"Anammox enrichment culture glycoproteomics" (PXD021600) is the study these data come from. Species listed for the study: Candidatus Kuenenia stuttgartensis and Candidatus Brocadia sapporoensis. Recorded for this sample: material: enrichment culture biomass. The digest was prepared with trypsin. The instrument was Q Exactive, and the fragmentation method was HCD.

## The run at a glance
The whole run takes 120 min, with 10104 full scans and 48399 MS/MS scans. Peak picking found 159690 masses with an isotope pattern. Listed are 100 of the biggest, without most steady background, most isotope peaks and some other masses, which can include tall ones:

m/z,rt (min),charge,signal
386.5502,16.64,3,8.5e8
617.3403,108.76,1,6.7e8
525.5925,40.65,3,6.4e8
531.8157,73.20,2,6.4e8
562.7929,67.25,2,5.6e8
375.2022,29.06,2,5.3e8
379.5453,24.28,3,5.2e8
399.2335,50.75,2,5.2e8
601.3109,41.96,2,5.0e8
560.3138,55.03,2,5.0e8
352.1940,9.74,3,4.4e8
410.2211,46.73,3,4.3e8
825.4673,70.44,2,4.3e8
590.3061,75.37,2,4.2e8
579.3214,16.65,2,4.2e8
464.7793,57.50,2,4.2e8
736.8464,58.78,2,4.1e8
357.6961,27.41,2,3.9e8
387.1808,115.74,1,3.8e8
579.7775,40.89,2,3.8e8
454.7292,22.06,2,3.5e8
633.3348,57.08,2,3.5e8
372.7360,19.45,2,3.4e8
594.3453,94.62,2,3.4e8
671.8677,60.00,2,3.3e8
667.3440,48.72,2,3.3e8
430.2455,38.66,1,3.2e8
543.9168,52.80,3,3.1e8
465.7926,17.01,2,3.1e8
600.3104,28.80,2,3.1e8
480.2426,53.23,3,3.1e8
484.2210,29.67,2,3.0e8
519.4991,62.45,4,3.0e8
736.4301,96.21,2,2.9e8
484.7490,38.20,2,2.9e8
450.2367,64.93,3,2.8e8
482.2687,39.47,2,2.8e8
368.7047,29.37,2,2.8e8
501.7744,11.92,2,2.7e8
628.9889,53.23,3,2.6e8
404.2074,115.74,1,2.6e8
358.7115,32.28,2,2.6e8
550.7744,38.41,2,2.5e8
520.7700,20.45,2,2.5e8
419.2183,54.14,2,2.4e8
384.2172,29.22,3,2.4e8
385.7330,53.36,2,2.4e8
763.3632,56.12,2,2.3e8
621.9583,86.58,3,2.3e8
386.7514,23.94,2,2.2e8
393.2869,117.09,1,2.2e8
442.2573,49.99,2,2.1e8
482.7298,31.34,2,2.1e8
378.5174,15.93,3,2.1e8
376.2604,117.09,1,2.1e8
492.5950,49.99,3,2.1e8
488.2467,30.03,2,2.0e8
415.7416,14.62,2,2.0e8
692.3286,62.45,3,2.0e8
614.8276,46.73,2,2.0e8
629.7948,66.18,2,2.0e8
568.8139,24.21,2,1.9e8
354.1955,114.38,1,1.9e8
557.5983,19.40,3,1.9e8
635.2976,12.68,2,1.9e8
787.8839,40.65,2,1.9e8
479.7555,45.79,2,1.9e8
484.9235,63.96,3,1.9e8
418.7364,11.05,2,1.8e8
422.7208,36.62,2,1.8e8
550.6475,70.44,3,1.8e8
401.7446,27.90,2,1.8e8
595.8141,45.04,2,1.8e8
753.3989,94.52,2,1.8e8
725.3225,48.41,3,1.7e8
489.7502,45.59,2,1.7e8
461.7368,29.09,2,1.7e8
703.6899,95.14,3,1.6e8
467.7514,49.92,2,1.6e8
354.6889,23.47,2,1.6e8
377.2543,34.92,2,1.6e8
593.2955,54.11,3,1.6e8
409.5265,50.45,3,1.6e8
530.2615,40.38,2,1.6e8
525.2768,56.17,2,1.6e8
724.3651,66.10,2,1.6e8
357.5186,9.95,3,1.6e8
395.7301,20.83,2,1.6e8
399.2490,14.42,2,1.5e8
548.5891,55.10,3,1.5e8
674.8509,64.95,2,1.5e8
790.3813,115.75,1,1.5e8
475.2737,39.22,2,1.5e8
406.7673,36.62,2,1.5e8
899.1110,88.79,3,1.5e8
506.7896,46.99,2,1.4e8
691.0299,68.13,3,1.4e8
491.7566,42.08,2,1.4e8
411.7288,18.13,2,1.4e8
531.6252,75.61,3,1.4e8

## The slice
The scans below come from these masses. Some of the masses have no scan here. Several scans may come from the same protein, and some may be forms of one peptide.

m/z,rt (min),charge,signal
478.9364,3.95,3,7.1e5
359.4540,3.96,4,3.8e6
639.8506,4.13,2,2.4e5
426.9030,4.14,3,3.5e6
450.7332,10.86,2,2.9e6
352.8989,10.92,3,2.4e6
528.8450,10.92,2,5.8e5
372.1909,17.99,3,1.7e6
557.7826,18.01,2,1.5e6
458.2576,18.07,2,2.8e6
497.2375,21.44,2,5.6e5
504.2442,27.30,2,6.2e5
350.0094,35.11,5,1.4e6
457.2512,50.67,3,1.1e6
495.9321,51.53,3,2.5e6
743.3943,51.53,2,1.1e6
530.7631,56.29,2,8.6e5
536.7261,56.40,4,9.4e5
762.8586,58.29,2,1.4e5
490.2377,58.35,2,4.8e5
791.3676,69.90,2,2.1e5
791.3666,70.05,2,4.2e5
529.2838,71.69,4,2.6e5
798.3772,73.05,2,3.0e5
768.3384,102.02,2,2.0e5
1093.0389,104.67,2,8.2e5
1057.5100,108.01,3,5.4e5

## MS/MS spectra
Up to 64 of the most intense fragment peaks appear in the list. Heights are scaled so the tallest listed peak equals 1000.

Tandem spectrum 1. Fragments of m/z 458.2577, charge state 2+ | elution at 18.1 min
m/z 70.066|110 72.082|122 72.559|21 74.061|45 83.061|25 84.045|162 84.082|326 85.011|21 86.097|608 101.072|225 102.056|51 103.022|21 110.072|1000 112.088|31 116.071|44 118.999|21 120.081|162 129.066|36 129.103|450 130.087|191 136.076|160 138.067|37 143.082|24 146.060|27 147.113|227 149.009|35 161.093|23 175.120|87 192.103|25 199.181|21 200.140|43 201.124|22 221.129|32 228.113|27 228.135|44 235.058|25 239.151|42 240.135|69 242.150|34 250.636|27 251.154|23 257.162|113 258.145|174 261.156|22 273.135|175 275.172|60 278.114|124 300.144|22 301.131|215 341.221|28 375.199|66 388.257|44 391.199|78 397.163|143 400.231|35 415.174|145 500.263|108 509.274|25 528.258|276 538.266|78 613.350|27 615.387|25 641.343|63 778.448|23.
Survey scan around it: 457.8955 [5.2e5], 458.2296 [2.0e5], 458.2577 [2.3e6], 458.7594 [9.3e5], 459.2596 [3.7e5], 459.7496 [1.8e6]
Labelled peaks: {"147.113": "y1 +K", "275.172": "y2 +Q", "388.257": "y3 +L", "615.387": "y5 +NI", "778.448": "y6 +Y", "301.131": "b2 +HY", "415.174": "b3 +N", "528.258": "b4 +I", "641.343": "b5 +L", "129.103": "y1-H2O", "130.087": "y1-NH3", "257.162": "y2-H2O", "258.145": "y2-NH3", "397.163": "b3-H2O", "273.135": "a2", "500.263": "a4", "613.350": "a5", "200.140": "int. NI-CO", "228.135": "int. NI", "242.150": "int. LQ", "278.114": "int. YN", "341.221": "int. NIL", "391.199": "int. YNI", "84.045": "imm Q-NH3", "84.082": "imm K-NH3", "86.097": "imm L/I", "101.072": "imm Q", "110.072": "imm H", "136.076": "imm Y"}
Putative peptide: HYNILQK
P(correct): 0.99

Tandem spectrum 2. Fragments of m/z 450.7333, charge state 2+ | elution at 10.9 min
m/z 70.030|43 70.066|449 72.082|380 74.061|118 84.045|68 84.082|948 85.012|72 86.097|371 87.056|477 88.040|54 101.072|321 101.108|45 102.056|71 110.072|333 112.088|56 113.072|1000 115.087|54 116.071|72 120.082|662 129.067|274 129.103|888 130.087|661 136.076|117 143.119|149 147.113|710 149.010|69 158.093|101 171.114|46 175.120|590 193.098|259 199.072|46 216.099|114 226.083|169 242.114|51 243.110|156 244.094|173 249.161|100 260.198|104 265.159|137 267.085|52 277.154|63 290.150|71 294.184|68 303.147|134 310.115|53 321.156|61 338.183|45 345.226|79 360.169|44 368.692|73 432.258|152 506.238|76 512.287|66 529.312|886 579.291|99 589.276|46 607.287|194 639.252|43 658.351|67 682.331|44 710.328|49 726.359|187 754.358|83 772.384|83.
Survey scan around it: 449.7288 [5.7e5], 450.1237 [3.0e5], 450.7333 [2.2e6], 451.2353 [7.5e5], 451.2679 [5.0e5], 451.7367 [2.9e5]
Labelled peaks: {"175.120": "y1 +R", "345.226": "y3 +GI", "432.258": "y4 +S", "529.312": "y5 +P", "265.159": "y5²⁺", "658.351": "y6 +E", "129.067": "b2 +GA", "243.110": "b3 +N", "158.093": "y1-NH3", "512.287": "y5-NH3", "226.083": "b3-NH3", "101.072": "a2", "242.114": "int. PSG", "70.066": "imm P", "84.045": "imm E-H2O", "86.097": "imm L/I", "87.056": "imm N", "102.056": "imm E", "112.088": "imm R-NH3"}
Putative peptide: GANEPSGIR
P(correct): 0.99

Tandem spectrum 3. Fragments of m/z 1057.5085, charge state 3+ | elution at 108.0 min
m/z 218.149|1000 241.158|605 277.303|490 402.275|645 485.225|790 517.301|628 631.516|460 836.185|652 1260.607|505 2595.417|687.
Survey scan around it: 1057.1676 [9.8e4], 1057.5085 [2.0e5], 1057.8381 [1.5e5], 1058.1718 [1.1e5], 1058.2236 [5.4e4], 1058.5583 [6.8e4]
Labelled peaks: {"218.149": "y2 +AK", "402.275": "y4 +AI", "517.301": "y5 +D", "1260.607": "y11"}
Putative peptide: STNEAYQAFVDALSANDIEEN[Deamidated]ALWDAIAK
P(correct): 0.45
Alternative assignments: STNEAYQAFVDALSANDIEENALWDAIAK isolated at M+1 (prob. 0.15)
Either deamidation, or the instrument picked a heavier isotope.

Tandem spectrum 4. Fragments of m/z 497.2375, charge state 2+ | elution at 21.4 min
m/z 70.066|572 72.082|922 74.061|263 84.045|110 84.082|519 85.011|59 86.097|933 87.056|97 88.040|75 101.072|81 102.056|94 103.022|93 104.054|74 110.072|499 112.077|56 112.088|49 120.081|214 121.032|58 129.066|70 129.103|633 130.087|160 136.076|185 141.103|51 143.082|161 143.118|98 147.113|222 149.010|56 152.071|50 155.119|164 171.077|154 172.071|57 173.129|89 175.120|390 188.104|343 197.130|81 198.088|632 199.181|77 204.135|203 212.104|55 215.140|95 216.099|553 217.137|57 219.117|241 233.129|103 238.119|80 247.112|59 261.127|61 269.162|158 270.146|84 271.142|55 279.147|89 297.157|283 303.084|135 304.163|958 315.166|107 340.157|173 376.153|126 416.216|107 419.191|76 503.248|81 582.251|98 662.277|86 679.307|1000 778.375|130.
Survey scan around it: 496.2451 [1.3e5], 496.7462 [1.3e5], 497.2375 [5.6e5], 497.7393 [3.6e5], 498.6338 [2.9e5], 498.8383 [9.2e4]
Labelled peaks: {"175.120": "y1 +R", "304.163": "y2 +E", "419.191": "y3 +D", "582.251": "y4 +Y", "679.307": "y5 +P", "340.157": "y5²⁺", "778.375": "y6 +V", "216.099": "b2 +NT", "315.166": "b3 +V", "662.277": "y5-NH3", "198.088": "b2-H2O", "297.157": "b3-H2O", "87.056": "a1", "188.104": "a2", "197.130": "int. VP", "233.129": "int. PY-CO", "261.127": "int. PY", "376.153": "int. PYD", "70.066": "imm P", "72.082": "imm V", "74.061": "imm T", "84.045": "imm E-H2O", "88.040": "imm D", "102.056": "imm E", "112.088": "imm R-NH3", "136.076": "imm Y"}
Putative peptide: NTVPYDER
P(correct): 0.99

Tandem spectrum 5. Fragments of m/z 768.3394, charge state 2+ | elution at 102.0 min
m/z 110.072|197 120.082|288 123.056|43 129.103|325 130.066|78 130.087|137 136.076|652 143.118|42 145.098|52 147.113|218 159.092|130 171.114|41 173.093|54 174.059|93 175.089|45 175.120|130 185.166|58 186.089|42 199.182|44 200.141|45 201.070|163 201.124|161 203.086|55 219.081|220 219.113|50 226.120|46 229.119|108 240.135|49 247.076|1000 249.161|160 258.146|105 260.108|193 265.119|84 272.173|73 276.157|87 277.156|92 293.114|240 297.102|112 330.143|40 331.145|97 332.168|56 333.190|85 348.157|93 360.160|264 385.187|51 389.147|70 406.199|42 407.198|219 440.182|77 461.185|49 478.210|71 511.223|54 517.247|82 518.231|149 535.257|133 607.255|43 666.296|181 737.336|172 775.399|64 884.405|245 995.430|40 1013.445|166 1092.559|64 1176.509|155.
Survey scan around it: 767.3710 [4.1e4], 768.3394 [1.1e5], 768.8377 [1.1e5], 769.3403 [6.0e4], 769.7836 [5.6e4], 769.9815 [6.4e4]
Labelled peaks: {"147.113": "y1 +K", "276.157": "y2 +E", "407.198": "y3 +M", "535.257": "y4 +Q", "666.296": "y5 +M", "737.336": "y6 +A", "884.405": "y7 +F", "1013.445": "y8 +E", "1176.509": "y9 +Y", "247.076": "b2 +MD", "360.160": "b3 +I", "129.103": "y1-H2O", "130.087": "y1-NH3", "258.146": "y2-H2O", "517.247": "y4-H2O", "518.231": "y4-NH3", "995.430": "y8-H2O", "219.081": "a2", "332.168": "a3", "175.089": "int. AM-CO", "201.124": "int. DI-CO", "203.086": "int. AM", "219.113": "int. FA", "229.119": "int. DI", "249.161": "int. IY-CO", "260.108": "int. MQ", "265.119": "int. YE-CO", "277.156": "int. IY", "293.114": "int. YE", "331.145": "int. AMQ", "348.157": "int. EFA", "389.147": "int. QME", "406.199": "int. IYE", "440.182": "int. YEF", "478.210": "int. FAMQ", "511.223": "int. YEFA", "120.082": "imm F", "136.076": "imm Y"}
Putative peptide: MDIYEFAMQMEK
P(correct): 0.99

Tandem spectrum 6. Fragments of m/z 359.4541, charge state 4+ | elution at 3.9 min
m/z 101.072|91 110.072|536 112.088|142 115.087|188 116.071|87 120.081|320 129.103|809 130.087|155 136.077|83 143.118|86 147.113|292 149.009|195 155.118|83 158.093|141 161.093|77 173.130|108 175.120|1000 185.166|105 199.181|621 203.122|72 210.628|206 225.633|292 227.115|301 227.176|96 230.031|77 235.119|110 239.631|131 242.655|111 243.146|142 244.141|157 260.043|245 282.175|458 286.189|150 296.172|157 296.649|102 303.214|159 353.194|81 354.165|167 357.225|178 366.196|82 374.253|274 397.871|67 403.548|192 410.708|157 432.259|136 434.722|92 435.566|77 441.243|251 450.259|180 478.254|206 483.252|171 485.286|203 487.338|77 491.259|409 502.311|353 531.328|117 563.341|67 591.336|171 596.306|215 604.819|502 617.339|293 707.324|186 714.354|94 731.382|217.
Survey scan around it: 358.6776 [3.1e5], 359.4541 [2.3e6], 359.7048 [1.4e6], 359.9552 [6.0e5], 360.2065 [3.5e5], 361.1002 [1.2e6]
Labelled peaks: {"175.120": "y1 +R", "303.214": "y2 +K", "374.253": "y3 +A", "502.311": "y4 +Q", "617.339": "y5 +D", "731.382": "y6 +N", "366.196": "y6²⁺", "434.722": "y7²⁺ +H", "483.252": "y8²⁺ +P", "604.819": "y10²⁺ +SR", "403.548": "y10³⁺", "441.243": "y11³⁺ +L", "227.176": "b2 +IL", "158.093": "y1-NH3", "286.189": "y2-NH3", "357.225": "y3-NH3", "485.286": "y4-NH3", "243.146": "y4-NH3²⁺", "714.354": "y6-NH3", "596.306": "y10-NH3²⁺", "199.181": "a2", "235.119": "int. PH", "244.141": "int. SR", "478.254": "int. SRPH", "101.072": "imm Q", "110.072": "imm H", "112.088": "imm R-NH3"}
Putative peptide: ILSRPHNDQAKR
P(correct): 0.99

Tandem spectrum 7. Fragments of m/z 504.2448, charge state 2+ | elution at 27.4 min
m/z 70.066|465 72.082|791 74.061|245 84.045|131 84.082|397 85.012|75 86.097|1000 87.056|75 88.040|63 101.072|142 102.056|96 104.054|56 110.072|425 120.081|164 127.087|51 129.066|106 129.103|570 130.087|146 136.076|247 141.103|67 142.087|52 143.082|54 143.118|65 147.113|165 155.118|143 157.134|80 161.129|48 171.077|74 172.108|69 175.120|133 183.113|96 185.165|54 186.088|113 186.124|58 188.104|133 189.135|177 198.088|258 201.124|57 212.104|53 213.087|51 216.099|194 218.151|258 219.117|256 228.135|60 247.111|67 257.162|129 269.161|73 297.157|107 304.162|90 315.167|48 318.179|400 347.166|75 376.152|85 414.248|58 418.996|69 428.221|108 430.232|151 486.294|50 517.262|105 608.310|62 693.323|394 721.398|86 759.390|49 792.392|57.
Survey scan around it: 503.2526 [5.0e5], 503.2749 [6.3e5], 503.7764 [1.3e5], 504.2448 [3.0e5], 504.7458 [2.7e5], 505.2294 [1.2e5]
Relative to scan 4, the neutral mass is about 14.01 Da heavier. The peaks in common include that scan's b2 and b3. Shifted by that mass, divided by the ion's charge: that scan's y1 to 189.135, y2 to 318.179, y5 to 693.323, y5²⁺ to 347.166, y6 to 792.392.
Labelled peaks: {"189.135": "y1 +R[Methyl]", "318.179": "y2 +E", "693.323": "y5 +PYD", "347.166": "y5²⁺", "792.392": "y6 +V", "216.099": "b2 +NT", "315.167": "b3 +V", "172.108": "y1-NH3", "198.088": "b2-H2O", "297.157": "b3-H2O", "87.056": "a1", "188.104": "a2", "376.152": "int. PYD", "70.066": "imm P", "72.082": "imm V", "74.061": "imm T", "84.045": "imm E-H2O", "88.040": "imm D", "102.056": "imm E", "136.076": "imm Y"}
Putative peptide: NTVPYDER[Methyl]
P(correct): 0.55
Alternative assignments: NTVPYDE[Methyl]R (prob. 0.35)
The fragments leave the site open.

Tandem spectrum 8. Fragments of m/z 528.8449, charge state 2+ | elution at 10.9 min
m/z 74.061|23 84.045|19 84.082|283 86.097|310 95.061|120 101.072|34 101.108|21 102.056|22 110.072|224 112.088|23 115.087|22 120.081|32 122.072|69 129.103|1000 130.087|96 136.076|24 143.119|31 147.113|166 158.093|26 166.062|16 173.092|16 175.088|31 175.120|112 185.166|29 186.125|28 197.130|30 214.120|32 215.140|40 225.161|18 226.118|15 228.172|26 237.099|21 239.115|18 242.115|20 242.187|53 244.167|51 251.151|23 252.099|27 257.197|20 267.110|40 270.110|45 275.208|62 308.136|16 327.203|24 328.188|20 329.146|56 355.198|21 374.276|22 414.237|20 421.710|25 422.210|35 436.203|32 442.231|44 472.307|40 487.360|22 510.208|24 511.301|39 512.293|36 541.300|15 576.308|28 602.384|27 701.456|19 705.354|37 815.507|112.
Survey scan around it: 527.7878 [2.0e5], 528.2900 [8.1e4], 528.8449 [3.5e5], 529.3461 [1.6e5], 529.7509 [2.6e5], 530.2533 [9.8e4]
Labelled peaks: {"147.113": "y1 +K", "275.208": "y2 +K", "374.276": "y3 +V", "487.360": "y4 +I", "602.384": "y5 +D", "701.456": "y6 +V", "815.507": "y7 +N", "472.307": "y8²⁺ +K", "242.187": "b2 +LK", "129.103": "y1-H2O", "130.087": "y1-NH3", "257.197": "y2-H2O", "225.161": "b2-NH3", "328.188": "int. VDI", "329.146": "int. NVD", "442.231": "int. NVDI", "84.082": "imm K-NH3", "86.097": "imm L/I", "101.108": "imm K"}
Putative peptide: LKNVDIVKK
P(correct): 0.99

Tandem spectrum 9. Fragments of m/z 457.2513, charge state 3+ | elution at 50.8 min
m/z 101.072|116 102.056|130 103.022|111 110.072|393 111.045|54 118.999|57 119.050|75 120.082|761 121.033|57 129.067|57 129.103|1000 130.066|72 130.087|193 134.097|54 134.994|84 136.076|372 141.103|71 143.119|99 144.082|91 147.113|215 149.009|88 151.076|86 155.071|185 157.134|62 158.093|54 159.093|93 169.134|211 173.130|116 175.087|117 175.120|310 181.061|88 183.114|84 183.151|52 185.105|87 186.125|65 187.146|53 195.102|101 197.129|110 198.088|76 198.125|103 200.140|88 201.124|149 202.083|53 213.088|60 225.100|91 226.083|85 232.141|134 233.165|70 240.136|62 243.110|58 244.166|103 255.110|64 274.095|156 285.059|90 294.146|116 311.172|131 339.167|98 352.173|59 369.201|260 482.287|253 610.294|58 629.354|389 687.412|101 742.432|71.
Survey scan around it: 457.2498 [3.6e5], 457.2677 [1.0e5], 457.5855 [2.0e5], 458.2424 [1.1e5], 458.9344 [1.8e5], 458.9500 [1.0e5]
Labelled peaks: {"175.120": "y1 +R", "232.141": "y2 +G", "369.201": "y3 +H", "185.105": "y3²⁺", "482.287": "y4 +I", "629.354": "y5 +F", "742.432": "y6 +L", "243.110": "b2 +QN", "158.093": "y1-NH3", "352.173": "y3-NH3", "225.100": "b2-H2O", "226.083": "b2-NH3", "339.167": "b3-NH3", "610.294": "b6-H2O", "101.072": "a1", "110.072": "imm H", "120.082": "imm F"}
Putative peptide: QNIANSLFIHGR
P(correct): 0.99

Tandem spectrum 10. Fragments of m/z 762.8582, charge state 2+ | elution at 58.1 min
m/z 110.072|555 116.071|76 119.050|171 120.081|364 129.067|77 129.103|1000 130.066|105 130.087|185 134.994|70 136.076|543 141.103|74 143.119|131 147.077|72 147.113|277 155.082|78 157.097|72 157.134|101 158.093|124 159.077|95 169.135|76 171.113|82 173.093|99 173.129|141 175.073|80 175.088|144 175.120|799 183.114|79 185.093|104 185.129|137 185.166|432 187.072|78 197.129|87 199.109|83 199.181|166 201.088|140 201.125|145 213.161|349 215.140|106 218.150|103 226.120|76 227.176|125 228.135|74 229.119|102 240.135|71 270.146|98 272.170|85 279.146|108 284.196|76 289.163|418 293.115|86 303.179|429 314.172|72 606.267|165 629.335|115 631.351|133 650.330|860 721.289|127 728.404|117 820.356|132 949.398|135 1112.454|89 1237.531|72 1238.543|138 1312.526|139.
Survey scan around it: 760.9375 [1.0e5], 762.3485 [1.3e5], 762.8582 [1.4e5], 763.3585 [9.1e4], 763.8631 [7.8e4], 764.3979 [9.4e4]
Labelled peaks: {"175.120": "y1 +R", "303.179": "y2 +Q", "606.267": "y5 +MGD", "721.289": "y6 +D", "820.356": "y7 +V", "949.398": "y8 +E", "1112.454": "y9 +Y", "1312.526": "y11 +AE", "213.161": "b2 +VL", "284.196": "b3 +A", "158.093": "y1-NH3", "185.166": "a2", "314.172": "int. LAE", "136.076": "imm Y"}
Putative peptide: VLAEYEVDMGDQR
P(correct): 0.99

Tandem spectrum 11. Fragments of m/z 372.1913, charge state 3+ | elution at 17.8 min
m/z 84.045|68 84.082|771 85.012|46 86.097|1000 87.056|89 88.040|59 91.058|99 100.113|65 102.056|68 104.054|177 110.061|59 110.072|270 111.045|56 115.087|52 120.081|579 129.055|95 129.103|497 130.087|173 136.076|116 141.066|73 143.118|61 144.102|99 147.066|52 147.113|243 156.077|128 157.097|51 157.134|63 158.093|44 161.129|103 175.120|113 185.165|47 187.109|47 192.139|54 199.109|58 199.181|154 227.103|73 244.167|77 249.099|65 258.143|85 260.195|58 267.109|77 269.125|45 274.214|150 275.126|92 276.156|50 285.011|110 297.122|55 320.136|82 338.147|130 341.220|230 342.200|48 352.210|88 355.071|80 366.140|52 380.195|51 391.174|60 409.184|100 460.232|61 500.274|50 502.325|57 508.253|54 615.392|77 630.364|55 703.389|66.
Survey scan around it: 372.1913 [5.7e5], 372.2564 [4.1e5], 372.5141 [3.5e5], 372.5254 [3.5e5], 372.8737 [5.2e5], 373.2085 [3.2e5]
Labelled peaks: {"147.113": "y1 +K", "276.156": "y2 +E", "187.109": "y3²⁺ +P", "267.109": "b2 +EH", "338.147": "b3 +A", "409.184": "b4 +A", "508.253": "b5 +V", "129.103": "y1-H2O", "130.087": "y1-NH3", "258.143": "y2-H2O", "249.099": "b2-H2O", "320.136": "b3-H2O", "391.174": "b4-H2O", "102.056": "a1", "84.045": "imm E-H2O", "84.082": "imm K-NH3", "110.072": "imm H", "120.081": "imm F"}
Putative peptide: EHAAVFSPEK
P(correct): 0.99

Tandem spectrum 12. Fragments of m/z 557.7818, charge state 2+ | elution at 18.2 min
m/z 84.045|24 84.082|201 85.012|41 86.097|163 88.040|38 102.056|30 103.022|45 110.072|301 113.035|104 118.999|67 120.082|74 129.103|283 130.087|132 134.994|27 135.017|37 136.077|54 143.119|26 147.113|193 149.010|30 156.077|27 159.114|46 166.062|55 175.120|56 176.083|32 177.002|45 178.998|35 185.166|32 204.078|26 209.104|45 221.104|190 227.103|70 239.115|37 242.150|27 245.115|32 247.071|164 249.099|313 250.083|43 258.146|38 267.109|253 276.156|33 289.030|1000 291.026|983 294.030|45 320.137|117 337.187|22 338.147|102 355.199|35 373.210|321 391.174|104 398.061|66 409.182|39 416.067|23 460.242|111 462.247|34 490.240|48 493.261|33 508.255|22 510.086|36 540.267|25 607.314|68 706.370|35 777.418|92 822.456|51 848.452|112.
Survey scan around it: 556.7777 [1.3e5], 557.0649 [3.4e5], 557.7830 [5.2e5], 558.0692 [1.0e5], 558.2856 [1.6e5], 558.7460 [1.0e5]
The same neutral mass as scan 11, in a different charge state and at about the same time. Recurring here: scan 11's b2, b3, b4, b5, y1 and y2.
Labelled peaks: {"147.113": "y1 +K", "276.156": "y2 +E", "373.210": "y3 +P", "460.242": "y4 +S", "607.314": "y5 +F", "777.418": "y7 +AV", "848.452": "y8 +A", "493.261": "y9²⁺ +H", "267.109": "b2 +EH", "338.147": "b3 +A", "409.182": "b4 +A", "508.255": "b5 +V", "129.103": "y1-H2O", "130.087": "y1-NH3", "258.146": "y2-H2O", "355.199": "y3-H2O", "249.099": "b2-H2O", "320.137": "b3-H2O", "391.174": "b4-H2O", "490.240": "b5-H2O", "102.056": "a1", "239.115": "a2", "242.150": "int. AAV", "84.045": "imm E-H2O", "84.082": "imm K-NH3", "110.072": "imm H", "120.082": "imm F"}
Putative peptide: EHAAVFSPEK
P(correct): 0.99

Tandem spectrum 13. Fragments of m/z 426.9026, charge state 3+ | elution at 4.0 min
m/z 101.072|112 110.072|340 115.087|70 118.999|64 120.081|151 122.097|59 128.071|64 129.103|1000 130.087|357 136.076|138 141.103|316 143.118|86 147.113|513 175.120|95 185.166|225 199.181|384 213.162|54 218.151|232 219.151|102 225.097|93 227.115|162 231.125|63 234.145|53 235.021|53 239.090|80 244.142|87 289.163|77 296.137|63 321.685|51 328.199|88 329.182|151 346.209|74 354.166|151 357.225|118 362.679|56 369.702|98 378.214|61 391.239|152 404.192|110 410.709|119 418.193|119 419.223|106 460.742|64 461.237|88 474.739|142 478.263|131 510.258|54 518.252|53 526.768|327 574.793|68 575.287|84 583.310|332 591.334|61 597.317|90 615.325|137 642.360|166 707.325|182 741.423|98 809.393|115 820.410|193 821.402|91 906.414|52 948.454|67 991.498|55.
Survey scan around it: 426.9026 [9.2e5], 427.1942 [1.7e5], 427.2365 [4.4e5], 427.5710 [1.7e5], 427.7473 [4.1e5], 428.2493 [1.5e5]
Compared with scan 6, the neutral mass is about 156.10 Da lighter. Moved by the same mass, divided by the ion's charge: that scan's y2 to 147.113 (y1 here), y3 to 218.151 (y2 here), y4 to 346.209 (y3 here), y5 to 461.237 (y4 here), y10²⁺ to 526.768 (y9²⁺ here).
Labelled peaks: {"147.113": "y1 +K", "218.151": "y2 +A", "346.209": "y3 +Q", "461.237": "y4 +D", "231.125": "y4²⁺", "809.393": "y7 +PHN", "526.768": "y9²⁺ +SR", "583.310": "y10²⁺ +L", "129.103": "y1-H2O", "130.087": "y1-NH3", "328.199": "y3-H2O", "329.182": "y3-NH3", "474.739": "y8-NH3²⁺", "518.252": "y9-NH3²⁺", "574.793": "y10-NH3²⁺", "199.181": "a2", "357.225": "int. LSR", "101.072": "imm Q", "110.072": "imm H"}
Putative peptide: ILSRPHNDQAK
P(correct): 0.99

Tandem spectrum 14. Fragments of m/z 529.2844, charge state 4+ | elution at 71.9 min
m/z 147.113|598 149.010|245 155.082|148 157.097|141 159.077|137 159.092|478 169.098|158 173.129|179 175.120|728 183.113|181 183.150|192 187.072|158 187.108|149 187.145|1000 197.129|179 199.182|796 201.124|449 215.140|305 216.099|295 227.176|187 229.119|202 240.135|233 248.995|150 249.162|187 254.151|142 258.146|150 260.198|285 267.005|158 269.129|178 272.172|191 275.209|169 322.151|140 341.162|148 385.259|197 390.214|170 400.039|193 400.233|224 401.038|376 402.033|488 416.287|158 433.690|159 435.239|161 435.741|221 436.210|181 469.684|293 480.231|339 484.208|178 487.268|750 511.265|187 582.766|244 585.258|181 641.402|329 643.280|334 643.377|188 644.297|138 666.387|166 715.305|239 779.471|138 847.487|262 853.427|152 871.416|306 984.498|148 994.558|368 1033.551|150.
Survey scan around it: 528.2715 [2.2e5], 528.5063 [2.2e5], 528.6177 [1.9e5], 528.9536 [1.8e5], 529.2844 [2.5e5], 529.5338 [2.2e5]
Labelled peaks: {"147.113": "y1 +K", "275.209": "y2 +K", "666.387": "y5 +DLY", "779.471": "y6 +I", "994.558": "y8 +SQ", "984.498": "b17²⁺", "484.208": "b4-H2O", "585.258": "b5-H2O"}
Putative peptide: EEKDTFGVTISQIDLYKK
P(correct): 0.65

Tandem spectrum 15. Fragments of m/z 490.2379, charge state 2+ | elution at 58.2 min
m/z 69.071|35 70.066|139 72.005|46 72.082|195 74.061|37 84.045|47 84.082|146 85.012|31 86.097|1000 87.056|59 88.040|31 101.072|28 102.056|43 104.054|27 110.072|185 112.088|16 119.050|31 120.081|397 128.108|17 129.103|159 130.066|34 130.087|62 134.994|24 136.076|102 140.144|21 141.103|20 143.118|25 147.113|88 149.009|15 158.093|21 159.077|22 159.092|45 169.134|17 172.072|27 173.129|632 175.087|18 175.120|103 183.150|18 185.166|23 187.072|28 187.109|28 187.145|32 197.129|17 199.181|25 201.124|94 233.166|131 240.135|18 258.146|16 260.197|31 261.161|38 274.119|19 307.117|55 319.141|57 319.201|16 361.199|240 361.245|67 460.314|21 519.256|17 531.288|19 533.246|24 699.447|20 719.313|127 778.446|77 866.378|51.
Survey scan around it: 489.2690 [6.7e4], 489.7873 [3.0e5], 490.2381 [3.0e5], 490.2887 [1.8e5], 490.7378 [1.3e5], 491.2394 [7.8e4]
Labelled peaks: {"175.120": "y1 +R", "361.199": "y2 +W", "533.246": "y4 +GD", "719.313": "y6 +GE", "866.378": "y7 +F", "261.161": "b2 +IF", "158.093": "y1-NH3", "233.166": "a2", "159.077": "int. GE-CO", "187.072": "int. GE", "84.045": "imm E-H2O", "86.097": "imm L/I", "88.040": "imm D", "102.056": "imm E", "112.088": "imm R-NH3", "120.081": "imm F", "159.092": "imm W"}
Putative peptide: IFGEGDWR
P(correct): 0.98
Likely also present: SLGNFVTLK [z=2] - y1 147.113, b2 201.124, b3 258.146, y2 260.197, y3 361.245, y4 460.314, b5 519.256, y7 778.446

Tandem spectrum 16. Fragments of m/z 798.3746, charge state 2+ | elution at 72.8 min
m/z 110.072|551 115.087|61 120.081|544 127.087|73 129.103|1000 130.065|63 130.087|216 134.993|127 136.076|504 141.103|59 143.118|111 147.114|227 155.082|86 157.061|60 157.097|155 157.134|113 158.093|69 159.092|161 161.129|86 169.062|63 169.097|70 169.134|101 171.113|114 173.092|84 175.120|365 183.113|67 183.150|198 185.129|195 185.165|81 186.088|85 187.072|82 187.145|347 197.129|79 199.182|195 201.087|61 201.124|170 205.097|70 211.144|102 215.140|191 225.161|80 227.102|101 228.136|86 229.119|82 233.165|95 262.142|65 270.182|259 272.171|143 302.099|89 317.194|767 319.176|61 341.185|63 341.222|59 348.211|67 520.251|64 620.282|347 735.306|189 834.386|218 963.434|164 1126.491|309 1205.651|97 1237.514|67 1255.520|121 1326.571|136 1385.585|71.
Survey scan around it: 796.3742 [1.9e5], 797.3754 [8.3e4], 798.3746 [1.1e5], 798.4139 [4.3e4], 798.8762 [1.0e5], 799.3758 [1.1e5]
Labelled peaks: {"317.194": "y2 +QR[Methyl]", "620.282": "y5 +MGD", "735.306": "y6 +D", "834.386": "y7 +V", "963.434": "y8 +E", "1126.491": "y9 +Y", "1255.520": "y10 +E", "1326.571": "y11 +A", "157.097": "b2 +GV", "270.182": "b3 +L", "341.222": "b4 +A", "1237.514": "y10-H2O", "129.103": "a2", "136.076": "imm Y"}
Putative peptide: GVLAEYEVDMGDQR[Methyl]
P(correct): 0.20
Alternative assignments: GVLAEYEVDMGD[Methyl]QR (prob. 0.20)
The fragments leave the site open.

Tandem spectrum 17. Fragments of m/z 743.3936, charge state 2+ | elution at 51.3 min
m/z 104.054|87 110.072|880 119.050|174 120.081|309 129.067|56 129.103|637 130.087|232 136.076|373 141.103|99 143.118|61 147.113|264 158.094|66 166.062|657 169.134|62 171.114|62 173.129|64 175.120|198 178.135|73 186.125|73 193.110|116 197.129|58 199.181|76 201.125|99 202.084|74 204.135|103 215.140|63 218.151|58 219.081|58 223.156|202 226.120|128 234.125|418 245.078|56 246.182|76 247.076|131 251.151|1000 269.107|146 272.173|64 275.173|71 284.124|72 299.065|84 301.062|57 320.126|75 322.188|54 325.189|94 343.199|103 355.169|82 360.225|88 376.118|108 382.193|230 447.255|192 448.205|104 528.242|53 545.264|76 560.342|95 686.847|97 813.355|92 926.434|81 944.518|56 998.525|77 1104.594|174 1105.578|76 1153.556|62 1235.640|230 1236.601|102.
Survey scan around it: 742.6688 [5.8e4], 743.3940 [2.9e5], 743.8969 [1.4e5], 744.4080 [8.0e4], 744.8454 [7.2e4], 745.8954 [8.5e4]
Labelled peaks: {"147.113": "y1 +K", "246.182": "y2 +V", "360.225": "y3 +N", "447.255": "y4 +S", "560.342": "y5 +L", "1104.594": "y10", "1235.640": "y11 +M", "686.847": "y12²⁺ +H", "251.151": "b2 +IH", "382.193": "b3 +M", "813.355": "b7", "926.434": "b8 +L", "129.103": "y1-H2O", "130.087": "y1-NH3", "343.199": "y3-NH3", "223.156": "a2", "173.129": "int. LS-CO", "201.125": "int. LS", "202.084": "int. SN", "219.081": "int. MS", "269.107": "int. HM", "104.054": "imm M", "110.072": "imm H"}
Putative peptide: IHMSDTQLLSNVK
P(correct): 0.99

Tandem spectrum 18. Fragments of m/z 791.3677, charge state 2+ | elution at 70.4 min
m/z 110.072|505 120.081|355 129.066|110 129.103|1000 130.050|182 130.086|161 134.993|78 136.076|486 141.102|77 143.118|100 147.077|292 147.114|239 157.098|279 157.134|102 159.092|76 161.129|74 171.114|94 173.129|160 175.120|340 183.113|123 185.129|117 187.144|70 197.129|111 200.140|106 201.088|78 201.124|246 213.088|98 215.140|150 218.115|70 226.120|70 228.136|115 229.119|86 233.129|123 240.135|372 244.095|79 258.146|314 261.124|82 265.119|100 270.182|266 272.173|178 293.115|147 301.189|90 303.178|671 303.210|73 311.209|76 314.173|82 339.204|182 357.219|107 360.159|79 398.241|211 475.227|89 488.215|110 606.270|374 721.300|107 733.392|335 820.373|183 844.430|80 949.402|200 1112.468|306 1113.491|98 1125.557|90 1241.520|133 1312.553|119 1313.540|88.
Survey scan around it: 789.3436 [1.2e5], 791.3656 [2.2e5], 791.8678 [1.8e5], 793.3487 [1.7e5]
Against scan 10, the neutral mass is about 57.02 Da heavier. Recurring here: scan 10's y1, y2, y5, y6, y8, y9 and y11. Moved by the same mass: that scan's b2 to 270.182 (b3 here).
Labelled peaks: {"175.120": "y1 +R", "303.178": "y2 +Q", "475.227": "y4 +GD", "606.270": "y5 +M", "721.300": "y6 +D", "949.402": "y8 +EV", "1112.468": "y9 +Y", "1241.520": "y10 +E", "1312.553": "y11 +A", "157.098": "b2 +GV", "270.182": "b3 +L", "129.103": "a2", "314.173": "int. LAE", "136.076": "imm Y"}
Putative peptide: GVLAEYEVDMGDQR
P(correct): 0.99

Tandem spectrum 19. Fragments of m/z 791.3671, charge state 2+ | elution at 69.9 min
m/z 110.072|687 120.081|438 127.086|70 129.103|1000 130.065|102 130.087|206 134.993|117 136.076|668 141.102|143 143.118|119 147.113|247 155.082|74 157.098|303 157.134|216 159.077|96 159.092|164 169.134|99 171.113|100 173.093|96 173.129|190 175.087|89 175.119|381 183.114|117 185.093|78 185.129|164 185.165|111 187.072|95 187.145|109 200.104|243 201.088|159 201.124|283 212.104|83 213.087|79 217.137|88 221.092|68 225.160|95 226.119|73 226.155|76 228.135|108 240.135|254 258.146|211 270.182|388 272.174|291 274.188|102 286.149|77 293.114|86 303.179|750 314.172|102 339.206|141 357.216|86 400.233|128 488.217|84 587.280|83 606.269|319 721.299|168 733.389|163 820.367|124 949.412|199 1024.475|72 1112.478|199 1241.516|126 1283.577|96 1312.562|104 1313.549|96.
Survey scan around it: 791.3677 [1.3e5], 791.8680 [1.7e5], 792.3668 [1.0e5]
Same precursor as scan 18 and at about the same time. Shared peaks include scan 18's y1, y2, y5, y6, y8, y9, y10 and y11.
Labelled peaks: {"175.119": "y1 +R", "303.179": "y2 +Q", "606.269": "y5 +MGD", "721.299": "y6 +D", "820.367": "y7 +V", "949.412": "y8 +E", "1112.478": "y9 +Y", "1241.516": "y10 +E", "1312.562": "y11 +A", "157.098": "b2 +GV", "270.182": "b3 +L", "286.149": "y2-NH3", "129.103": "a2", "314.172": "int. LAE", "136.076": "imm Y"}
Putative peptide: GVLAEYEVDMGDQR
P(correct): 0.99

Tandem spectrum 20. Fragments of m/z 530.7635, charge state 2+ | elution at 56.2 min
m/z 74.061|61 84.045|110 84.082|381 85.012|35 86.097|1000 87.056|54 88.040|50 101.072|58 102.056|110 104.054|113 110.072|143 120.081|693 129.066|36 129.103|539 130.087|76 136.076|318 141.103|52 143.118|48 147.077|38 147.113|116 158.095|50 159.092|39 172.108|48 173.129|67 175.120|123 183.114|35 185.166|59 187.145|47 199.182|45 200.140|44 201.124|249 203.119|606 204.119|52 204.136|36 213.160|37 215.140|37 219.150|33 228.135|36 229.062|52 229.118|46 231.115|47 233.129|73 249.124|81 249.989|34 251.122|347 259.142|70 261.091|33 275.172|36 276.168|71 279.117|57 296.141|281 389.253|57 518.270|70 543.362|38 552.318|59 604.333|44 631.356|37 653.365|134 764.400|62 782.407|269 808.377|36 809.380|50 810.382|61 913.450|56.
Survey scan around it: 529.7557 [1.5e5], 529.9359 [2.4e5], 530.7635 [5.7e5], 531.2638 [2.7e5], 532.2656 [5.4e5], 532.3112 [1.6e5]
Labelled peaks: {"276.168": "y2 +SR[Methyl]", "389.253": "y3 +L", "552.318": "y4 +Y", "653.365": "y5 +T", "782.407": "y6 +E", "913.450": "y7 +M", "279.117": "b2 +FM", "172.108": "y1-NH3", "259.142": "y2-NH3", "764.400": "y6-H2O", "251.122": "a2", "173.129": "int. LS-CO", "183.114": "int. LS-H2O", "201.124": "int. LS", "261.091": "int. ME", "74.061": "imm T", "84.045": "imm E-H2O", "86.097": "imm L/I", "102.056": "imm E", "104.054": "imm M", "120.081": "imm F", "136.076": "imm Y"}
Putative peptide: FMETYLSR[Methyl]
P(correct): 0.30

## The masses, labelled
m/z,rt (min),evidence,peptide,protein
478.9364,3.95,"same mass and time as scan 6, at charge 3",ILSRPHNDQAKR,glyA
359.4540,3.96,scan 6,ILSRPHNDQAKR,glyA
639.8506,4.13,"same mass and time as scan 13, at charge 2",ILSRPHNDQAK,glyA
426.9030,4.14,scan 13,ILSRPHNDQAK,glyA
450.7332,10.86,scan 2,GANEPSGIR,glyA
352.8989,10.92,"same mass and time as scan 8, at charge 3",LKNVDIVKK,rplQ
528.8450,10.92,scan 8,LKNVDIVKK,rplQ
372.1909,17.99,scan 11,EHAAVFSPEK,Uncharacterized protein (Q1Q2F2)
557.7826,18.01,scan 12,EHAAVFSPEK,Uncharacterized protein (Q1Q2F2)
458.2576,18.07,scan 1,HYNILQK,Rubrerythrin diiron-binding domain-containing protein (Q1Q7Q7)
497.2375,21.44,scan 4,NTVPYDER,glyA
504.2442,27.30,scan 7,NTVPYDER[Methyl] (site uncertain),glyA
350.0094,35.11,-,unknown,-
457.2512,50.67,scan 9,QNIANSLFIHGR,rplQ
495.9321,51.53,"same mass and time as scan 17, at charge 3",IHMSDTQLLSNVK,Rubrerythrin diiron-binding domain-containing protein (Q1Q7Q7)
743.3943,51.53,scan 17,IHMSDTQLLSNVK,Rubrerythrin diiron-binding domain-containing protein (Q1Q7Q7)
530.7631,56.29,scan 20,FMETYLSR[Methyl] (only a guess),"Uncharacterized protein (Q1Q2F2), if the peptide is right"
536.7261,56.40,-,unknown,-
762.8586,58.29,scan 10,VLAEYEVDMGDQR,Uncharacterized protein (Q1Q2F2)
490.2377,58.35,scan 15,IFGEGDWR,rplQ
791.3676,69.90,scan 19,GVLAEYEVDMGDQR,Uncharacterized protein (Q1Q2F2)
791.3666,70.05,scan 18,GVLAEYEVDMGDQR,Uncharacterized protein (Q1Q2F2)
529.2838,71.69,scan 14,EEKDTFGVTISQIDLYKK (uncertain),"Rubrerythrin diiron-binding domain-containing protein (Q1Q7Q7), if the peptide is right"
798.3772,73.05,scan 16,GVLAEYEVDMGDQR[Methyl] (only a guess),"Uncharacterized protein (Q1Q2F2), if the peptide is right"
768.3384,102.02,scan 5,MDIYEFAMQMEK,Rubrerythrin diiron-binding domain-containing protein (Q1Q7Q7)
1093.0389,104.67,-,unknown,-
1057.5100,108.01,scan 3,STNEAYQAFVDALSANDIEEN[Deamidated]ALWDAIAK (only a guess),"Uncharacterized protein (Q1Q2F2), if the peptide is right"

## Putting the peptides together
- Scans 1, 5 and 17: 3 peptides of Rubrerythrin diiron-binding domain-containing protein (KsCSTR_40180, Q1Q7Q7, Kuenenia stuttgartiensis). These scans cover residues 1-12, 44-50 and 57-69 of its 161 residues. Scan 14 may belong here too.
- Scans 2, 4, 6, 7 and 13: 4 peptides of Serine hydroxymethyltransferase (glyA, A0A2C9CE24, Kuenenia stuttgartiensis). These scans cover residues 341-357 and 383-394 of its 419 residues.
- Scans 8, 9 and 15: 3 peptides of 50S ribosomal protein L17 (rplQ, Q1Q167, Kuenenia stuttgartiensis). These scans cover residues 22-33 and 80-96 of its 191 residues.
- Scans 10, 11, 12, 18 and 19: 3 peptides of Uncharacterized protein (KsCSTR_19130, Q1Q2F2, Kuenenia stuttgartiensis). These scans cover residues 30-39 and 89-102 of its 171 residues. Scans 3, 16 and 20 may belong here too.